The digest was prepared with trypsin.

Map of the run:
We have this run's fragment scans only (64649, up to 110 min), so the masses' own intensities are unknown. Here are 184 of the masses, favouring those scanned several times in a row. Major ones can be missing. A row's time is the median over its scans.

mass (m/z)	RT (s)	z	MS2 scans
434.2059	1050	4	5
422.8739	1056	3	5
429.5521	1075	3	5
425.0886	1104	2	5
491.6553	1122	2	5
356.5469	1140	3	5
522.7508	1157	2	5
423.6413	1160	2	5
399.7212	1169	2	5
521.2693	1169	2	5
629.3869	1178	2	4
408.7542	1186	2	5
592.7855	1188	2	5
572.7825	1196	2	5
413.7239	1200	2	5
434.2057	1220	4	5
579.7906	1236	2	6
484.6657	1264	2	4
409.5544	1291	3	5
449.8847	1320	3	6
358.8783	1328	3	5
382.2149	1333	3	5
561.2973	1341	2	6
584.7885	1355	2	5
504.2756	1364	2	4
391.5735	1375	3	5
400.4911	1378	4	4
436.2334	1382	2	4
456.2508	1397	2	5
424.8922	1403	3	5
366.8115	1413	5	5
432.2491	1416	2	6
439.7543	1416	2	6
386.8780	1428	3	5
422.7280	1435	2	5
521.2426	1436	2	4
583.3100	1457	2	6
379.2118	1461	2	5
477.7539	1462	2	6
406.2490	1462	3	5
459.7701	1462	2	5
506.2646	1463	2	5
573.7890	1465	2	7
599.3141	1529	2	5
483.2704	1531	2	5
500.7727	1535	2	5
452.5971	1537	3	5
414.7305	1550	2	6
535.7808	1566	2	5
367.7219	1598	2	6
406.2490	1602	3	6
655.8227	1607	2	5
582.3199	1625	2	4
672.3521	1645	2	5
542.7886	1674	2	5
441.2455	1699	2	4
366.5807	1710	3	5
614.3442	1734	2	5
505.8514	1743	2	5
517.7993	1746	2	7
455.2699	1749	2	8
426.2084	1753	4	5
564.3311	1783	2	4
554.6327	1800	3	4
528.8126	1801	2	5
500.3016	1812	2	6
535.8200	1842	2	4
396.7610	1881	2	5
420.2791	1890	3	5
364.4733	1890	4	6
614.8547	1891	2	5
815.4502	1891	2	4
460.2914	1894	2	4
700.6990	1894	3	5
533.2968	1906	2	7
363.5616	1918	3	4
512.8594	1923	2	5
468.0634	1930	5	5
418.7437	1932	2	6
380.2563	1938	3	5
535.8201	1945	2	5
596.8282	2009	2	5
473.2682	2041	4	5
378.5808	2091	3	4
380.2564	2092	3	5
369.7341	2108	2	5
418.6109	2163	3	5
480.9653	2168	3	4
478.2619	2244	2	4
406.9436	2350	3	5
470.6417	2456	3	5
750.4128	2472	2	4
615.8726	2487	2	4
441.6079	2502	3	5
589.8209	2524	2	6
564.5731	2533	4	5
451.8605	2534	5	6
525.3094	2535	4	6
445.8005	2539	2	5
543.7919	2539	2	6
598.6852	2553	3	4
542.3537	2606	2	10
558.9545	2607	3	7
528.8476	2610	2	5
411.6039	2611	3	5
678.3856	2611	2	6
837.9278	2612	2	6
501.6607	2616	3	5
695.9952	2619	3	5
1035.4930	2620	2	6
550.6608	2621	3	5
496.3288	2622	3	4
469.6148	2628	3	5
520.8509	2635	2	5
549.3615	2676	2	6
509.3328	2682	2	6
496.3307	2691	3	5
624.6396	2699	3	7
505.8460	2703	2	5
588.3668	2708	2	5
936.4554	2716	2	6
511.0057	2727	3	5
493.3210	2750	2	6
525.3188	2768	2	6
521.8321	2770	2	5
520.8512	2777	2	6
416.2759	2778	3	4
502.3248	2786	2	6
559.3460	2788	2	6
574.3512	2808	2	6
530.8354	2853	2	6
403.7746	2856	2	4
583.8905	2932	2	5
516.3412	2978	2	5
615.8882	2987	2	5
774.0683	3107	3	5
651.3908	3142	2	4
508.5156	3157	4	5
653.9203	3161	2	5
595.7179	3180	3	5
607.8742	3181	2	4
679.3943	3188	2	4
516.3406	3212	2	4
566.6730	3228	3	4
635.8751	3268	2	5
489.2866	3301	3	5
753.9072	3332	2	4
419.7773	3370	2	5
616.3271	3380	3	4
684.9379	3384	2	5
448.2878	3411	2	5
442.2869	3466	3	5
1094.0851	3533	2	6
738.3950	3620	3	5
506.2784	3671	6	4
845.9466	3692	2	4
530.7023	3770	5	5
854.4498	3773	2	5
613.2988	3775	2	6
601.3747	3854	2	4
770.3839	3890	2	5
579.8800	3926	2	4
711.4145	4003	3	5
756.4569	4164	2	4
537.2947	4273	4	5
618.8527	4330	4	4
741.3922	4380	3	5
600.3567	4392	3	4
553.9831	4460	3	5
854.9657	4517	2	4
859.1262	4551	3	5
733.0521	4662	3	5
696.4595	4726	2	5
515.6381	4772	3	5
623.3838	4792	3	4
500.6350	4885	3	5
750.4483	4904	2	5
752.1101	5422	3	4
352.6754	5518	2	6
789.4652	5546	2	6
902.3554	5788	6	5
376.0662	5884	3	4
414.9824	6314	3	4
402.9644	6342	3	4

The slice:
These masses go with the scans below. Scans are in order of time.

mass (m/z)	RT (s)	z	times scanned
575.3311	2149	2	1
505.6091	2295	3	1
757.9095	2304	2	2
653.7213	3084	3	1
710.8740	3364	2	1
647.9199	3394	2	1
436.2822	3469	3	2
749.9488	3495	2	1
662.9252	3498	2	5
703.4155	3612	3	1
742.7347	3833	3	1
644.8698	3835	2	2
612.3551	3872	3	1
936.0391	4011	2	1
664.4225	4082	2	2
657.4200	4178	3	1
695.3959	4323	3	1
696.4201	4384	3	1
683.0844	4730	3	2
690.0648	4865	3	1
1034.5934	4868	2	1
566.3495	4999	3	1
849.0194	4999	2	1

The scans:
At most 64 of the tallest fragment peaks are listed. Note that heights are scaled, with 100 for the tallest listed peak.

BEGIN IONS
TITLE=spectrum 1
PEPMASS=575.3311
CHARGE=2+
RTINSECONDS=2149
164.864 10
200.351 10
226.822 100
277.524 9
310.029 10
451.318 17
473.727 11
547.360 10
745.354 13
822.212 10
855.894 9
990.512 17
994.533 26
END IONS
Plausible peptides: no confident match

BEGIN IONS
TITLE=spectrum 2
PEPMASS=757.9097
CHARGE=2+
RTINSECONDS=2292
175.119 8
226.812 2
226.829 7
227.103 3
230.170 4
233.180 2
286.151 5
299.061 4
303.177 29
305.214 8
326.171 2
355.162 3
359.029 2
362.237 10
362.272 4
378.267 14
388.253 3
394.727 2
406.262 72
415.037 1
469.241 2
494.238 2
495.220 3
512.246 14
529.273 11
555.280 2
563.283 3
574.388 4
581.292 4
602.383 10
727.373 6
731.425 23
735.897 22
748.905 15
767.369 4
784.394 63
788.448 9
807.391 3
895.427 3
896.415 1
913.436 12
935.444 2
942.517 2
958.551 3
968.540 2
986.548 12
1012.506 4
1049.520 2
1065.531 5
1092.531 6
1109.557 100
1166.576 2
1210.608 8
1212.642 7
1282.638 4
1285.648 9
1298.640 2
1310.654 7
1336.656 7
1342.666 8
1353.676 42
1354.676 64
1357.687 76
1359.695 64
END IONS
Plausible peptides:
#1 (+304.21)-TPVEGPTPEQR	very high
Peak labels: 175.12: y1, 227.10: internal PE, 286.15: y2-NH3, 303.18: y2, 305.21: cleaved tag, 326.17: internal PVE, 355.16: internal PEQ, 378.27: a1, 406.26: b1, 512.25: y4-NH3, 529.27: y4, 555.28: y10 2+, 574.39: a3, 581.29: internal PVEGPT, 602.38: b3, 727.37: y6, 731.43: b4, 748.91: prec-H2O 2+, 767.37: y7-NH3, 784.39: y7, 788.45: b5, 895.43: y8-H2O, 896.42: y8-NH3, 913.44: y8, 958.55: a7, 968.54: b7-H2O, 986.55: b7, 1012.51: y9, 1092.53: y10-NH3, 1109.56: y10, 1212.64: b9

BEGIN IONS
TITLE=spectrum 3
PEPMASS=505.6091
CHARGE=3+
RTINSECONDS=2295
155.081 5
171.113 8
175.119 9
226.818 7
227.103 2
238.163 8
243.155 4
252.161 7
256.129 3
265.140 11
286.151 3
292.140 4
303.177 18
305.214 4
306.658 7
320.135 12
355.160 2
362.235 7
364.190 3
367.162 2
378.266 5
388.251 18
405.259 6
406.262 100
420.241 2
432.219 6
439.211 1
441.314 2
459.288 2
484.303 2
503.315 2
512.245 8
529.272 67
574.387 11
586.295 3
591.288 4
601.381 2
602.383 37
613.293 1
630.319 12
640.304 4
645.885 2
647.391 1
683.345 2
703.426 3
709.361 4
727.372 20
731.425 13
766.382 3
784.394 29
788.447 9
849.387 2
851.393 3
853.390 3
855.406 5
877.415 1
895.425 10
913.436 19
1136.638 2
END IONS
Same neutral mass as scan 2, in a different charge state and at about the same time. The peaks in common include that scan's b4, b5, y1, y2, y4, y6, y7 and y8.
Plausible peptides:
#1 (+304.21)-TPVEGPTPEQR	very high
Peak labels: 155.08: internal GP, 175.12: y1, 227.10: internal PE, 256.13: internal GPT, 265.14: y4 2+, 286.15: y2-NH3, 303.18: y2, 305.21: cleaved tag, 306.66: y5-H2O 2+, 355.16: internal PEQ, 364.19: y6 2+, 378.27: a1, 406.26: b1, 432.22: y3, 503.32: b2, 512.25: y4-NH3, 529.27: y4, 574.39: a3, 602.38: b3, 613.29: y5-NH3, 630.32: y5, 703.43: a4, 709.36: y6-H2O, 727.37: y6, 731.43: b4, 766.38: y7-H2O, 784.39: y7, 788.45: b5, 895.43: y8-H2O, 913.44: y8

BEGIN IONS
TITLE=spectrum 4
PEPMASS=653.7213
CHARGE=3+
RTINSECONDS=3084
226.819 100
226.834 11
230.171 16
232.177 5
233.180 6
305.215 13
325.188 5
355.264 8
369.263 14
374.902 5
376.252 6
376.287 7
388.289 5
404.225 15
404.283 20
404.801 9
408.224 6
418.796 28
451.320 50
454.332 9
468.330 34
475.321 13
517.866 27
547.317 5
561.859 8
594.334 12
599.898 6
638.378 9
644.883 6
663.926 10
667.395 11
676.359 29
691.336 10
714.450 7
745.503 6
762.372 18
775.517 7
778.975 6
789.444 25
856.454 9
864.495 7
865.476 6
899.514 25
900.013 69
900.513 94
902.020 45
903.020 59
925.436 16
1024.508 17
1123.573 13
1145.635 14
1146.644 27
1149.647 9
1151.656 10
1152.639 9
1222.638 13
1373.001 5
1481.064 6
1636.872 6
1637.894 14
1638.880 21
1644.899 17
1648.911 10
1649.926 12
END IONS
Plausible peptides:
#1 (+304.21)-K(+304.21)VVVYAGTEASAR	very high
Peak labels: 305.22: cleaved tag, 369.26: b1 2+, 404.23: y4, 418.80: b2 2+, 468.33: b3 2+, 517.87: b4 2+, 691.34: y7, 762.37: y8, 925.44: y9, 1024.51: y10, 1123.57: y11, 1222.64: y12

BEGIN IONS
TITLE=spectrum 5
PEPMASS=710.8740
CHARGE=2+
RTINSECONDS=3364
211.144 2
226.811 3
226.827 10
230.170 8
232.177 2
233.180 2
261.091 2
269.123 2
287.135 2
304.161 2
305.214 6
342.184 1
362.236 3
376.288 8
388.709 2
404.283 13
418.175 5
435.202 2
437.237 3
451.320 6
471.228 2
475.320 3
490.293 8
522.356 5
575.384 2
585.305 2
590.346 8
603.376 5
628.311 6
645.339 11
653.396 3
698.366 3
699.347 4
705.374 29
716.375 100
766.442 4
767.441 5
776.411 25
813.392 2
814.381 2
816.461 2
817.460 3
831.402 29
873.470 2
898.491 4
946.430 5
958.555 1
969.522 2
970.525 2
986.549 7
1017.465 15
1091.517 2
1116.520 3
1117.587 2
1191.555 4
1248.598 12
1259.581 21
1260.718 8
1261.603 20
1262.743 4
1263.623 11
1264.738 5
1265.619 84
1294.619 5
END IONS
Plausible peptides:
#1 (+304.21)-VADDAPLMER	very high
Peak labels: 211.14: internal PL, 261.09: internal ME, 287.14: y2-NH3, 304.16: y2, 305.21: cleaved tag, 342.18: internal PLM, 376.29: a1, 404.28: b1, 418.18: y3-NH3, 435.20: y3, 471.23: internal PLME, 475.32: b2, 590.35: b3, 628.31: y5-NH3, 645.34: y5, 698.37: y6-H2O, 699.35: y6-NH3, 705.37: b4, 716.38: y6, 776.41: b5, 813.39: y7-H2O, 814.38: y7-NH3, 831.40: y7, 873.47: b6, 946.43: y8, 958.56: a7, 986.55: b7, 1017.47: y9, 1117.59: b8
Probable second peptide in the scan: (+304.21)-GQIYMAK(+304.21) (2+), giving 451.32: y1, 490.29: b2, 522.36: y2, 603.38: b3, 653.40: y3, 766.44: b4, 816.46: y4

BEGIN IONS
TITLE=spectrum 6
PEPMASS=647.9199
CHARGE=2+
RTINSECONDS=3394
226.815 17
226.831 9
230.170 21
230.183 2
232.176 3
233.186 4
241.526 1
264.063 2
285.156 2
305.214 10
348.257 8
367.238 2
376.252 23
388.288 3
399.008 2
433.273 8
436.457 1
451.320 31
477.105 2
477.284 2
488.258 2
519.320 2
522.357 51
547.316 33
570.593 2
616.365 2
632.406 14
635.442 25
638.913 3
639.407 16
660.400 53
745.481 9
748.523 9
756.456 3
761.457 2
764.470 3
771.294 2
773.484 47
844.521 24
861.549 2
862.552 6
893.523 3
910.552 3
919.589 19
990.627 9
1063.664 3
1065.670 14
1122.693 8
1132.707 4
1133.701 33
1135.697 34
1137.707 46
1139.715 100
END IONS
Plausible peptides:
#1 (+304.21)-AGNLIAK(+304.21)	very high
Peak labels: 285.16: internal GNL, 305.21: cleaved tag, 348.26: a1, 376.25: b1, 433.27: b2, 451.32: y1, 519.32: a3, 522.36: y2, 547.32: b3, 632.41: a4, 635.44: y3, 638.91: prec-H2O 2+, 639.41: prec-NH3 2+, 660.40: b4, 748.52: y4, 756.46: b5-NH3, 773.48: b5, 844.52: b6, 919.59: y6

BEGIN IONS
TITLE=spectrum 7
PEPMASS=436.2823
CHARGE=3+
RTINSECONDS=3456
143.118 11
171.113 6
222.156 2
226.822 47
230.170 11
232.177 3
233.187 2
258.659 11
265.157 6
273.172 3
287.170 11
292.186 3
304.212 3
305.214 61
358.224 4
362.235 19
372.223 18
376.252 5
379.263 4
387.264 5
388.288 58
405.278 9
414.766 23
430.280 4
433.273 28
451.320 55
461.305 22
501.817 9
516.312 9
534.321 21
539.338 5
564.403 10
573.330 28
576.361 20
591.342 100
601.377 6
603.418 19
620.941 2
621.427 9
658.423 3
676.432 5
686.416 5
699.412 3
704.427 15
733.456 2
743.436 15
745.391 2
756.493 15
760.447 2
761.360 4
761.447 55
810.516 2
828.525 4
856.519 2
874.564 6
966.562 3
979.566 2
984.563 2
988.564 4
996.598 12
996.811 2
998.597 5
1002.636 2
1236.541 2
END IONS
Plausible peptides: no reliable match

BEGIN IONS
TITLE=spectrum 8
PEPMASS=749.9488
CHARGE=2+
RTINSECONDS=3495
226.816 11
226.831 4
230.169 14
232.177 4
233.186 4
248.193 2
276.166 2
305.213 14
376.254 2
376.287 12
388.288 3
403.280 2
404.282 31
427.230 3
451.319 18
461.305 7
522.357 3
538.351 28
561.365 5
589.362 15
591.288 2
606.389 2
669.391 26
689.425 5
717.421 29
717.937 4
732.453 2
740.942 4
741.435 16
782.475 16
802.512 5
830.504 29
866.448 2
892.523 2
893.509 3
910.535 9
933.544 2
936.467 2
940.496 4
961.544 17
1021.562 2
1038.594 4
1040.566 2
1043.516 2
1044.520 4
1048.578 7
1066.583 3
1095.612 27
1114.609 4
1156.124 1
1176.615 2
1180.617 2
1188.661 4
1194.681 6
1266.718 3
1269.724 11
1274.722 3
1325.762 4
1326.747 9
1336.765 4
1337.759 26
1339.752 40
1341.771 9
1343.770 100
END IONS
Plausible peptides:
#1 (+304.21)-VGQQLMSK(+304.21)	very high
Peak labels: 305.21: cleaved tag, 376.29: a1, 404.28: b1, 427.23: internal GQQL, 451.32: y1, 461.31: b2, 538.35: y2, 561.37: a3, 589.36: b3, 669.39: y3, 689.43: a4, 717.42: b4, 740.94: prec-H2O 2+, 741.44: prec-NH3 2+, 782.48: y4, 802.51: a5, 830.50: b5, 892.52: y5-H2O, 893.51: y5-NH3, 910.54: y5, 933.54: a6, 961.54: b6, 1021.56: y6-NH3, 1038.59: y6, 1048.58: b7, 1095.61: y7

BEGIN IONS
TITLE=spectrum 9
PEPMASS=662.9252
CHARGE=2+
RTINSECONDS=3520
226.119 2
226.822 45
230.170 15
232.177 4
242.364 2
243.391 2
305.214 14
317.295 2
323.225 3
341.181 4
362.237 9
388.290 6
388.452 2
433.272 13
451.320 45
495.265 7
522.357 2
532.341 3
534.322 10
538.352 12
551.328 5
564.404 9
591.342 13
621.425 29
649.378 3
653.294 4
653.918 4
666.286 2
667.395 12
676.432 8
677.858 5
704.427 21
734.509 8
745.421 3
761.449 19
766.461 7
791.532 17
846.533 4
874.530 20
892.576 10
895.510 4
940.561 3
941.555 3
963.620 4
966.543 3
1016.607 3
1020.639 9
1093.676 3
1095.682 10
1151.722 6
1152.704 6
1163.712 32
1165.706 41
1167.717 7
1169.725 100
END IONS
Plausible peptides:
#1 (+304.21)-GATGLGLK(+304.21)	very high
Peak labels: 305.21: cleaved tag, 362.24: b1, 433.27: b2, 451.32: y1, 534.32: b3, 564.40: y2, 591.34: b4, 621.43: y3, 653.92: prec-H2O 2+, 676.43: a5, 704.43: b5, 734.51: y4, 761.45: b6, 791.53: y5, 846.53: a7, 874.53: b7, 892.58: y6, 963.62: y7

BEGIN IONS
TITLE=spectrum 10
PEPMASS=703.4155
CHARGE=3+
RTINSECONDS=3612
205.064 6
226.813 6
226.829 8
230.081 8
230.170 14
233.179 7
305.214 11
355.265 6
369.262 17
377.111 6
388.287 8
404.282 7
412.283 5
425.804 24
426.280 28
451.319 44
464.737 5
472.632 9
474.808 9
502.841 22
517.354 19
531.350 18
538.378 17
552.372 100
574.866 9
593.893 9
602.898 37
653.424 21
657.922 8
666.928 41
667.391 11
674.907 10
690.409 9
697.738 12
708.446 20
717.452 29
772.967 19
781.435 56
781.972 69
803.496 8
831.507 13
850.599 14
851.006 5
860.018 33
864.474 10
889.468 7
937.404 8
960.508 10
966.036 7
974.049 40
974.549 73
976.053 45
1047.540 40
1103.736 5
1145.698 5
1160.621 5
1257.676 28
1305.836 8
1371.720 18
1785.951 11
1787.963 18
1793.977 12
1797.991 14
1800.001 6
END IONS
Plausible peptides:
#1 (+304.21)-K(+304.21)NPISAENITGLSR	very high
Peak labels: 305.21: cleaved tag, 369.26: b1 2+, 426.28: b2 2+, 474.81: b3 2+, 531.35: b4 2+, 574.87: b5 2+, 674.91: b7 2+, 697.74: prec-NH3 3+, 889.47: y8, 960.51: y9, 1047.54: y10, 1160.62: y11, 1257.68: y12, 1371.72: y13

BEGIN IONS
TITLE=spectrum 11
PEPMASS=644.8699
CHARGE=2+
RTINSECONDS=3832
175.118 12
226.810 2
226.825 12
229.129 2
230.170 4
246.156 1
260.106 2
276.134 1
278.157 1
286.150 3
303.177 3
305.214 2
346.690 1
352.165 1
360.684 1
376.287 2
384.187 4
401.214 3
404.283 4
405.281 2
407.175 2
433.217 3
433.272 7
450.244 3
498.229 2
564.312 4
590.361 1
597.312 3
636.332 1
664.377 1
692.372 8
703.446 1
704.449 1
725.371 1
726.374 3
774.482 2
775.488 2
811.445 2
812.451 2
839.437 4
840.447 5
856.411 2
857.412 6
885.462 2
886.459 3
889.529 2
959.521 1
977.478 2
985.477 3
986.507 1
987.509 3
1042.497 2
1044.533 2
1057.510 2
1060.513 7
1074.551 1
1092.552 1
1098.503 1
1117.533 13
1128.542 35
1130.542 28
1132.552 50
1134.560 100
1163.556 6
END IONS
Plausible peptides:
#1 (+304.21)-VWLANPER	high
Peak labels: 175.12: y1, 286.15: y2-H2O, 305.21: cleaved tag, 376.29: a1, 384.19: y3-NH3, 401.21: y3, 404.28: b1, 498.23: y4-NH3, 590.36: b2, 703.45: b3, 774.48: b4, 885.46: y7
Probable second peptide in the scan: (+304.21)-QMQFFGAR (2+), giving 246.16: y2, 303.18: y3, 450.24: y4, 564.31: b2, 597.31: y5, 692.37: b3, 725.37: y6, 839.44: b4, 856.41: y7, 986.51: b5

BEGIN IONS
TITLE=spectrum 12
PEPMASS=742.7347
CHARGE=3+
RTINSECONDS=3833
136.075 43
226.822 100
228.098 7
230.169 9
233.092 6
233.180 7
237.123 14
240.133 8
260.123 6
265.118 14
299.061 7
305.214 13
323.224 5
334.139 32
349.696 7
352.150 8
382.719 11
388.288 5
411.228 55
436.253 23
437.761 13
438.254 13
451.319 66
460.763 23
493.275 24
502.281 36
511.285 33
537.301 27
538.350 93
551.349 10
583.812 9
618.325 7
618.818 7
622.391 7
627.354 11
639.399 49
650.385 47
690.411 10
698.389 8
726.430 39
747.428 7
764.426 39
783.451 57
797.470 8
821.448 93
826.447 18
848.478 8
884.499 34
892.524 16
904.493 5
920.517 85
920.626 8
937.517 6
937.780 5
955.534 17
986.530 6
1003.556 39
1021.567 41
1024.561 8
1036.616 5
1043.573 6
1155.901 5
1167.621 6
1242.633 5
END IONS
Plausible peptides:
#1 (+304.21)-MTLNGVTYSATGSTSK(+304.21)	very high
Peak labels: 136.08: immonium Y, 237.12: internal TY-CO, 260.12: internal SAT, 265.12: internal TY, 305.21: cleaved tag, 334.14: internal TYS-H2O, 352.15: internal TYS, 436.25: b1, 451.32: y1, 537.30: b2, 538.35: y2, 622.39: a3, 639.40: y3, 650.39: b3, 726.43: y4, 764.43: b4, 783.45: y5, 821.45: b5, 884.50: y6, 892.52: a6, 920.52: b6, 937.52: y7-H2O, 955.53: y7, 1003.56: b7-H2O, 1021.57: b7, 1024.56: y8-H2O

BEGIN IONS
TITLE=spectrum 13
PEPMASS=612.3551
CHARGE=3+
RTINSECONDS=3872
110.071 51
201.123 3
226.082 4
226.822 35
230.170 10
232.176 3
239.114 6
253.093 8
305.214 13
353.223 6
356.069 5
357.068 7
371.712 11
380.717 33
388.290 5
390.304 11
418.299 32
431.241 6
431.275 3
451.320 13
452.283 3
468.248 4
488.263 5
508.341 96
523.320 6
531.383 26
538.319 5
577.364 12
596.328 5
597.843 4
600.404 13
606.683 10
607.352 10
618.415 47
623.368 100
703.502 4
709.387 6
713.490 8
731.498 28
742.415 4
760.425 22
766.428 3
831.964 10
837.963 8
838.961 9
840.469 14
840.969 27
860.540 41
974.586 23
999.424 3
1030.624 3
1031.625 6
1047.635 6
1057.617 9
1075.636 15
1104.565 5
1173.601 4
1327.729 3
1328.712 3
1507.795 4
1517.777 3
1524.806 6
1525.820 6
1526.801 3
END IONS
Plausible peptides:
#1 (+304.21)-LLSLENTHN(+0.98)GK(+304.21)	very high
Peak labels: 110.07: immonium H, 201.12: internal LS, 239.11: internal TH, 253.09: internal HN(+0.98), 305.21: cleaved tag, 380.72: y4 2+, 390.30: a1, 418.30: b1, 431.24: y5 2+, 451.32: y1, 488.26: y6 2+, 508.34: y2, 531.38: b2, 597.84: b8-H2O 2+, 600.40: b3-H2O, 606.68: prec-NH3 3+, 618.42: b3, 623.37: y3, 703.50: a4, 709.39: y10 2+, 713.49: b4-H2O, 731.50: b4, 742.42: y4-H2O, 760.43: y4, 860.54: b5, 974.59: b6, 1047.64: a7, 1057.62: b7-H2O, 1075.64: b7, 1104.57: y7, 1327.73: b9

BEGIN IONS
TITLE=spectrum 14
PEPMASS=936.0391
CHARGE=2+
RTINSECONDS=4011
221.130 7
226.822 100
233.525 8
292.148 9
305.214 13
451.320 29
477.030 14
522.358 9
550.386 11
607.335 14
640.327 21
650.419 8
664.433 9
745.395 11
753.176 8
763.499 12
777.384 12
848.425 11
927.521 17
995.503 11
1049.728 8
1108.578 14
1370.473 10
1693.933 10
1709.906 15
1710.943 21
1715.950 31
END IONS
Plausible peptides:
#1 (+304.21)-GYDHAFLLQAK(+304.21)	very high
Peak labels: 305.21: cleaved tag, 451.32: y1, 522.36: y2, 640.33: b3, 650.42: y3, 763.50: y4, 777.38: b4, 848.43: b5, 927.52: prec-NH3 2+, 995.50: b6, 1108.58: b7

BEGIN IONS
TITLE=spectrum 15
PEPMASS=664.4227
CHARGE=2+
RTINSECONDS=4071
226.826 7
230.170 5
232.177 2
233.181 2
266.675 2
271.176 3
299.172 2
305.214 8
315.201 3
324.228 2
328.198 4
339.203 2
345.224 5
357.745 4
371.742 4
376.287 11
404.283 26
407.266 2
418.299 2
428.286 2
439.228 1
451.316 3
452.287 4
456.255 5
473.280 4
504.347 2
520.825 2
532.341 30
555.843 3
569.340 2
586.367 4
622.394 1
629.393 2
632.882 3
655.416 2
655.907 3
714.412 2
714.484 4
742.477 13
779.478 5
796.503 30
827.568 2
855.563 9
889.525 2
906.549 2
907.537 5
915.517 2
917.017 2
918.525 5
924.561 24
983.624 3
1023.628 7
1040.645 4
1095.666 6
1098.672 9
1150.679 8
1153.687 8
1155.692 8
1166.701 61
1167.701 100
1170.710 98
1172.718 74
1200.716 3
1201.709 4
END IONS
Plausible peptides:
#1 (+304.21)-VQPIIQGLR	very high
Peak labels: 271.18: y2-NH3, 299.17: internal IQG, 305.21: cleaved tag, 324.23: internal PII, 328.20: y3-NH3, 339.20: internal QPI, 345.22: y3, 376.29: a1, 404.28: b1, 452.29: internal QPII, 456.26: y4-NH3, 473.28: y4, 504.35: a2, 532.34: b2, 569.34: y5-NH3, 586.37: y5, 622.39: internal PIIQGL, 629.39: b3, 655.42: prec-H2O 2+, 655.91: prec-NH3 2+, 714.48: a4, 742.48: b4, 779.48: y7-NH3, 796.50: y7, 827.57: a5, 855.56: b5, 907.54: y8-NH3, 924.56: y8, 983.62: b6, 1040.65: b7

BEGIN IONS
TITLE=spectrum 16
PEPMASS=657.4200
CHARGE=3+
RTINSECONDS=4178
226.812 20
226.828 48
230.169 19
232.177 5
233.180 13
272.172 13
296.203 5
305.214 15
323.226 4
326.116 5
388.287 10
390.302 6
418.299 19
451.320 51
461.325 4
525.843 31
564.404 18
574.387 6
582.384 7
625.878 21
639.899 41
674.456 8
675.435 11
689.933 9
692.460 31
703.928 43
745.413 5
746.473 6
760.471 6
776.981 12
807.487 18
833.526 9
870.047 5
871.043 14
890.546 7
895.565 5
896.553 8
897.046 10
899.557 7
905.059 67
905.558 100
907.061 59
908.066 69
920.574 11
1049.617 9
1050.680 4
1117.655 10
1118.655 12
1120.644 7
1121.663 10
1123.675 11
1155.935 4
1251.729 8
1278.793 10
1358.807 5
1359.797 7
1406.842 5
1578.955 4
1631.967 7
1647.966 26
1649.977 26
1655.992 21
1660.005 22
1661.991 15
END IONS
Plausible peptides:
#1 (+304.21)-LK(+304.21)AELDQIK(+304.21)	very high
Peak labels: 305.21: cleaved tag, 390.30: a1, 418.30: b1, 451.32: y1, 461.33: b3 2+, 525.84: b4 2+, 564.40: y2, 582.38: b5 2+, 639.90: b6 2+, 674.46: y3-H2O, 675.44: y3-NH3, 692.46: y3, 703.93: b7 2+, 746.47: internal K(+304.21)AEL, 760.47: b8 2+, 776.98: y8 2+, 807.49: y4, 920.57: y5, 1049.62: y6, 1050.68: b4, 1120.64: y7, 1278.79: b6, 1406.84: b7

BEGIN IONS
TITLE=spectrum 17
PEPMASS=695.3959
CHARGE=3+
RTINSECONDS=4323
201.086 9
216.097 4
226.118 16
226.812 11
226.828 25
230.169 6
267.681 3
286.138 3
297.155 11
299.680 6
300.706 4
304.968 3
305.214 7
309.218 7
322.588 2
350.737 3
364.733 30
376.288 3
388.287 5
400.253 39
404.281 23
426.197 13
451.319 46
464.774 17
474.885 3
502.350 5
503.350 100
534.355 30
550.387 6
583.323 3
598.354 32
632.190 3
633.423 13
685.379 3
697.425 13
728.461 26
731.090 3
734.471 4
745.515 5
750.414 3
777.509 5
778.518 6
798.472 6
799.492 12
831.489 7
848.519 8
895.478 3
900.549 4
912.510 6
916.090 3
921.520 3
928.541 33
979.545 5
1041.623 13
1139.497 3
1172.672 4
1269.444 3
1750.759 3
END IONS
Plausible peptides:
#1 (+304.21)-VVPQAELMNTVM(+15.99)K(+304.21)	very high
Peak labels: 201.09: internal AE, 216.10: internal NT, 226.12: internal PQ, 267.68: y2-CH4SO 2+, 297.16: internal PQA, 299.68: y2 2+, 305.21: cleaved tag, 376.29: a1, 404.28: b1, 426.20: internal PQAE, 451.32: y1, 503.35: b2, 534.36: y2-CH4SO, 598.35: y2, 633.42: y3-CH4SO, 697.43: y3, 728.46: b4, 734.47: y4-CH4SO, 798.47: y4, 799.49: b5, 848.52: y5-CH4SO, 895.48: y5-NH3, 900.55: a6, 912.51: y5, 928.54: b6, 1041.62: b7, 1172.67: b8

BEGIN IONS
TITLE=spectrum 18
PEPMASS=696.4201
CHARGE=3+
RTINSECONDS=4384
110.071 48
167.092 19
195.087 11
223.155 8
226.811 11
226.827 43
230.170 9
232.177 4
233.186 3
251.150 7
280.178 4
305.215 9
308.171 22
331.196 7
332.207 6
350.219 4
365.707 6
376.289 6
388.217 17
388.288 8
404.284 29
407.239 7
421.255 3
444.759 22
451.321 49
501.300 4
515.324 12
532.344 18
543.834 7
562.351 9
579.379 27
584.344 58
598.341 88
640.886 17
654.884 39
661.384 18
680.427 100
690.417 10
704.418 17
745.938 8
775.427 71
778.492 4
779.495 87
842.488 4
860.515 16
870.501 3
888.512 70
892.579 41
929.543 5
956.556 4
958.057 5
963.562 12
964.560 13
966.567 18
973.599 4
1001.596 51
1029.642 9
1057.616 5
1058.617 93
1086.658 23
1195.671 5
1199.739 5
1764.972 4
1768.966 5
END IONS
Plausible peptides:
#1 (+304.21)-VQENLIGHLVTQK(+304.21)	very high
Peak labels: 110.07: immonium H, 167.09: internal GH-CO, 195.09: internal GH, 223.16: internal HL-CO, 251.15: internal HL, 305.22: cleaved tag, 308.17: internal IGH, 332.21: y3-NH3 2+, 350.22: internal HLV, 376.29: a1, 404.28: b1, 407.24: internal GHLV, 421.26: internal LIGH, 451.32: y1, 515.32: y6 2+, 532.34: b2, 543.83: y7 2+, 562.35: y2-NH3, 579.38: y2, 598.34: b8 2+, 654.88: b9 2+, 661.38: b3, 680.43: y3, 690.42: prec-H2O 3+, 704.42: b10 2+, 745.94: b11-H2O 2+, 775.43: b4, 779.50: y4, 842.49: y12 2+, 860.52: a5, 870.50: b5-H2O, 888.51: b5, 892.58: y5, 973.60: a6, 1001.60: b6, 1029.64: y6, 1058.62: b7, 1086.66: y7, 1195.67: b8, 1199.74: y8

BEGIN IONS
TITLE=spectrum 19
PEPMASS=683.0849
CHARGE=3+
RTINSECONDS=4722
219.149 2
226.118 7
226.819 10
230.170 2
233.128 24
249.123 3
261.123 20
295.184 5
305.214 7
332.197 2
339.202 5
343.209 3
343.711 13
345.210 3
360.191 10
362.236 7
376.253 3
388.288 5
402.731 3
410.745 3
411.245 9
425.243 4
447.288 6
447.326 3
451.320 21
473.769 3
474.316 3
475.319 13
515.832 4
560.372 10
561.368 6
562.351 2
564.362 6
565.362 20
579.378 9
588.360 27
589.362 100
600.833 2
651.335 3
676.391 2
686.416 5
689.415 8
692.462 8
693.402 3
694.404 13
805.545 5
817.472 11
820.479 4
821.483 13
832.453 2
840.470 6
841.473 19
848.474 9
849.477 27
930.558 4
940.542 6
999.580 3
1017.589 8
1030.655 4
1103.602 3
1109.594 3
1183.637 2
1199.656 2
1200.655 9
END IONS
Plausible peptides:
#1 (+304.21)-AAIEQLSPQLLQK(+304.21)	very high
Peak labels: 305.21: cleaved tag, 376.25: b1, 447.29: b2, 451.32: y1, 515.83: y6 2+, 560.37: b3, 561.37: y2-H2O, 562.35: y2-NH3, 579.38: y2, 689.42: b4, 692.46: y3, 805.55: y4, 817.47: b5, 930.56: b6, 999.58: b7-H2O, 1017.59: b7, 1030.66: y6
Probable second peptide in the scan: (+304.21)-GINPYPYVFENK(+304.21) (3+), giving 475.32: b2, 565.36: y2, 589.36: b3, 686.42: b4, 694.40: y3, 841.47: y4, 849.48: b5, 940.54: y5, 1103.60: y6, 1109.59: b7, 1200.66: y7

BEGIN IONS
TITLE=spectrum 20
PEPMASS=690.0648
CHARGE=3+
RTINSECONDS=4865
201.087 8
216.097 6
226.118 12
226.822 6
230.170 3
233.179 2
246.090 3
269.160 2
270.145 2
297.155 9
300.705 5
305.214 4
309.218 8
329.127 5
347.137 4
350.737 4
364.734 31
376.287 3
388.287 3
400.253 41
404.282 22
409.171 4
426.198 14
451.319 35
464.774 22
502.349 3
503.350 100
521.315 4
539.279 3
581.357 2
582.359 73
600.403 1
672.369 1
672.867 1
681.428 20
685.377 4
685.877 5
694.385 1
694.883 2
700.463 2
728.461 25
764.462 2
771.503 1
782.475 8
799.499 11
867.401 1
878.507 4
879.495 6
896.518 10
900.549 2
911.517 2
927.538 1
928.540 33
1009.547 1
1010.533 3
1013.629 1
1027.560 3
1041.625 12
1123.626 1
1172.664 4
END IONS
Relative to scan 17, this peptide measures about 15.99 Da lighter. The peaks in common include that scan's b1, b2, b4, b5, b6, b7, b8 and y1. Shifted by that mass: scan 17's y2 to 582.36, y3 to 681.43, y4 to 782.48, y5 to 896.52.
Plausible peptides:
#1 (+304.21)-VVPQAELMNTVMK(+304.21)	very high
Peak labels: 201.09: internal AE, 216.10: internal NT, 226.12: internal PQ, 246.09: internal MN, 297.16: internal PQA, 305.21: cleaved tag, 329.13: internal MNT-H2O, 347.14: internal MNT, 376.29: a1, 404.28: b1, 426.20: internal PQAE, 451.32: y1, 503.35: b2, 539.28: internal PQAEL, 582.36: y2, 600.40: b3, 681.43: y3, 700.46: a4, 728.46: b4, 764.46: y4-H2O, 771.50: a5, 782.48: y4, 799.50: b5, 878.51: y5-H2O, 879.50: y5-NH3, 896.52: y5, 900.55: a6, 911.52: b6-NH3, 928.54: b6, 1009.55: y6-H2O, 1010.53: y6-NH3, 1013.63: a7, 1027.56: y6, 1041.63: b7, 1123.63: y7-NH3, 1172.66: b8

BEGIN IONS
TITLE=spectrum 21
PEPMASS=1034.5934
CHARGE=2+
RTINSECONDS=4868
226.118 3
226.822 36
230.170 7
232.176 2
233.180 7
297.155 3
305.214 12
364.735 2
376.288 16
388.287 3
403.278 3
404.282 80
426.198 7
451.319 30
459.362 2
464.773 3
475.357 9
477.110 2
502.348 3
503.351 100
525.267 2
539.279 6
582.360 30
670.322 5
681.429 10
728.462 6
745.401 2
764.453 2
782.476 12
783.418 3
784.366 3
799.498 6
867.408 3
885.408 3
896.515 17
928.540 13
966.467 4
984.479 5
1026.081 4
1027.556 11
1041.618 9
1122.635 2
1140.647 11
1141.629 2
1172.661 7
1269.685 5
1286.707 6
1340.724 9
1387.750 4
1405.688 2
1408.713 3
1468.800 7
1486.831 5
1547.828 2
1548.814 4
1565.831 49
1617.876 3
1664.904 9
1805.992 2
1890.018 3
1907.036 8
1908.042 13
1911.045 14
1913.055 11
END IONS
Same neutral mass as scan 20, at another charge and at about the same time. The peaks in common include scan 20's b7, b8, y1, y2, y3, y4, y5 and y6.
Plausible peptides:
#1 (+304.21)-VVPQAELMNTVMK(+304.21)	very high
Peak labels: 226.12: internal PQ, 297.16: internal PQA, 305.21: cleaved tag, 376.29: a1, 404.28: b1, 426.20: internal PQAE, 451.32: y1, 475.36: a2, 503.35: b2, 539.28: internal PQAEL, 582.36: y2, 670.32: internal PQAELM, 681.43: y3, 728.46: b4, 782.48: y4, 783.42: y11 2+, 799.50: b5, 896.52: y5, 928.54: b6, 1026.08: prec-NH3 2+, 1027.56: y6, 1041.62: b7, 1122.64: y7-H2O, 1140.65: y7, 1172.66: b8, 1269.69: y8, 1286.71: b9, 1340.72: y9, 1387.75: b10, 1486.83: b11, 1547.83: y11-H2O, 1548.81: y11-NH3, 1565.83: y11, 1617.88: b12, 1664.90: y12

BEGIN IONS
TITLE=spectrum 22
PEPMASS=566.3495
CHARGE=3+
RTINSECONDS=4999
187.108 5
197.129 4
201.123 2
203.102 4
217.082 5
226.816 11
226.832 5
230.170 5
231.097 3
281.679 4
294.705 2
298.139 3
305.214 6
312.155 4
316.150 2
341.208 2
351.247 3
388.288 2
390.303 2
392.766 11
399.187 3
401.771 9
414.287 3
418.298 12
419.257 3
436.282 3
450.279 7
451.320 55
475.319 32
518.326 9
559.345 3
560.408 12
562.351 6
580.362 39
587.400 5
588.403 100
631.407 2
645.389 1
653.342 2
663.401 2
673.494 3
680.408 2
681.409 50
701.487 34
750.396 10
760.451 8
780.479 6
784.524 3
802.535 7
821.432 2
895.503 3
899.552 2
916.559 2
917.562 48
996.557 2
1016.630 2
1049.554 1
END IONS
Plausible peptides:
#1 (+304.21)-LGLLTDVTEK(+304.21)	very high
Peak labels: 201.12: internal VT, 203.10: internal TE-CO, 217.08: internal TD, 231.10: internal TE, 281.68: y2-H2O 2+, 298.14: internal TDV-H2O, 305.21: cleaved tag, 316.15: internal TDV, 341.21: y3 2+, 390.30: a1, 418.30: b1, 451.32: y1, 475.32: b2, 560.41: a3, 562.35: y2-H2O, 580.36: y2, 588.40: b3, 663.40: y3-H2O, 673.49: a4, 681.41: y3, 701.49: b4, 780.48: y4, 784.52: b5-H2O, 802.54: b5, 895.50: y5, 899.55: b6-H2O, 917.56: b6, 996.56: y6, 1016.63: b7

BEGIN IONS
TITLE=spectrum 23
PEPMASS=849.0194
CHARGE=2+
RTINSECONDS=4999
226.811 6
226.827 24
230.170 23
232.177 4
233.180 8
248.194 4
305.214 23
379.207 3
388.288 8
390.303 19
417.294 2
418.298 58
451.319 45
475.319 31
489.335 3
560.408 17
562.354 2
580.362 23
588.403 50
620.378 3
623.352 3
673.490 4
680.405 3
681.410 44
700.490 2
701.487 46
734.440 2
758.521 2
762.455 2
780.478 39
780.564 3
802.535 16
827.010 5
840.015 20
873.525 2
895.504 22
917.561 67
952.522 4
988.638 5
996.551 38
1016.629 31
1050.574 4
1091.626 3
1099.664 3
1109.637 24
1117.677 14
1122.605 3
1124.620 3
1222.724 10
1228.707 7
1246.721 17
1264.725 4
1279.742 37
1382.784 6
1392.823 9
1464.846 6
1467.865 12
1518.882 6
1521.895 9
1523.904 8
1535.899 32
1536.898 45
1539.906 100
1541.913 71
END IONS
The same neutral mass as scan 22, at another charge and at about the same time. Shared peaks include that scan's b6, b7, y1, y2, y3, y4, y5 and y6.
Plausible peptides:
#1 (+304.21)-LGLLTDVTEK(+304.21)	very high
Peak labels: 305.21: cleaved tag, 390.30: a1, 418.30: b1, 451.32: y1, 475.32: b2, 560.41: a3, 562.35: y2-H2O, 580.36: y2, 588.40: b3, 673.49: a4, 681.41: y3, 701.49: b4, 780.48: y4, 802.54: b5, 840.02: prec-H2O 2+, 895.50: y5, 917.56: b6, 988.64: a7, 996.55: y6, 1016.63: b7, 1091.63: y7-H2O, 1099.66: b8-H2O, 1109.64: y7, 1117.68: b8, 1222.72: y8, 1228.71: b9-H2O, 1246.72: b9, 1279.74: y9

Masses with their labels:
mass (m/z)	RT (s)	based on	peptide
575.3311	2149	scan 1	unknown
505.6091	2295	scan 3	(+304.21)-TPVEGPTPEQR
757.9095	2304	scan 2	(+304.21)-TPVEGPTPEQR
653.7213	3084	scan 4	(+304.21)-K(+304.21)VVVYAGTEASAR
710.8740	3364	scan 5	(+304.21)-VADDAPLMER
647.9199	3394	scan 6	(+304.21)-AGNLIAK(+304.21)
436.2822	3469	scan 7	unknown
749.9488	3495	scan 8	(+304.21)-VGQQLMSK(+304.21)
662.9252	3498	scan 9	(+304.21)-GATGLGLK(+304.21)
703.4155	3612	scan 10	(+304.21)-K(+304.21)NPISAENITGLSR
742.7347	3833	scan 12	(+304.21)-MTLNGVTYSATGSTSK(+304.21)
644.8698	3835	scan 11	(+304.21)-VWLANPER
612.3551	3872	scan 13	(+304.21)-LLSLENTHN(+0.98)GK(+304.21)
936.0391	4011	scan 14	(+304.21)-GYDHAFLLQAK(+304.21)
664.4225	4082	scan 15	(+304.21)-VQPIIQGLR
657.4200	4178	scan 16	(+304.21)-LK(+304.21)AELDQIK(+304.21)
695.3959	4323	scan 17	(+304.21)-VVPQAELMNTVM(+15.99)K(+304.21)
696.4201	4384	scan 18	(+304.21)-VQENLIGHLVTQK(+304.21)
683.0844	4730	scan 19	(+304.21)-AAIEQLSPQLLQK(+304.21)
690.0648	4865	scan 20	(+304.21)-VVPQAELMNTVMK(+304.21)
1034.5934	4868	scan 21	(+304.21)-VVPQAELMNTVMK(+304.21)
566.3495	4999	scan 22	(+304.21)-LGLLTDVTEK(+304.21)
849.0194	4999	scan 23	(+304.21)-LGLLTDVTEK(+304.21)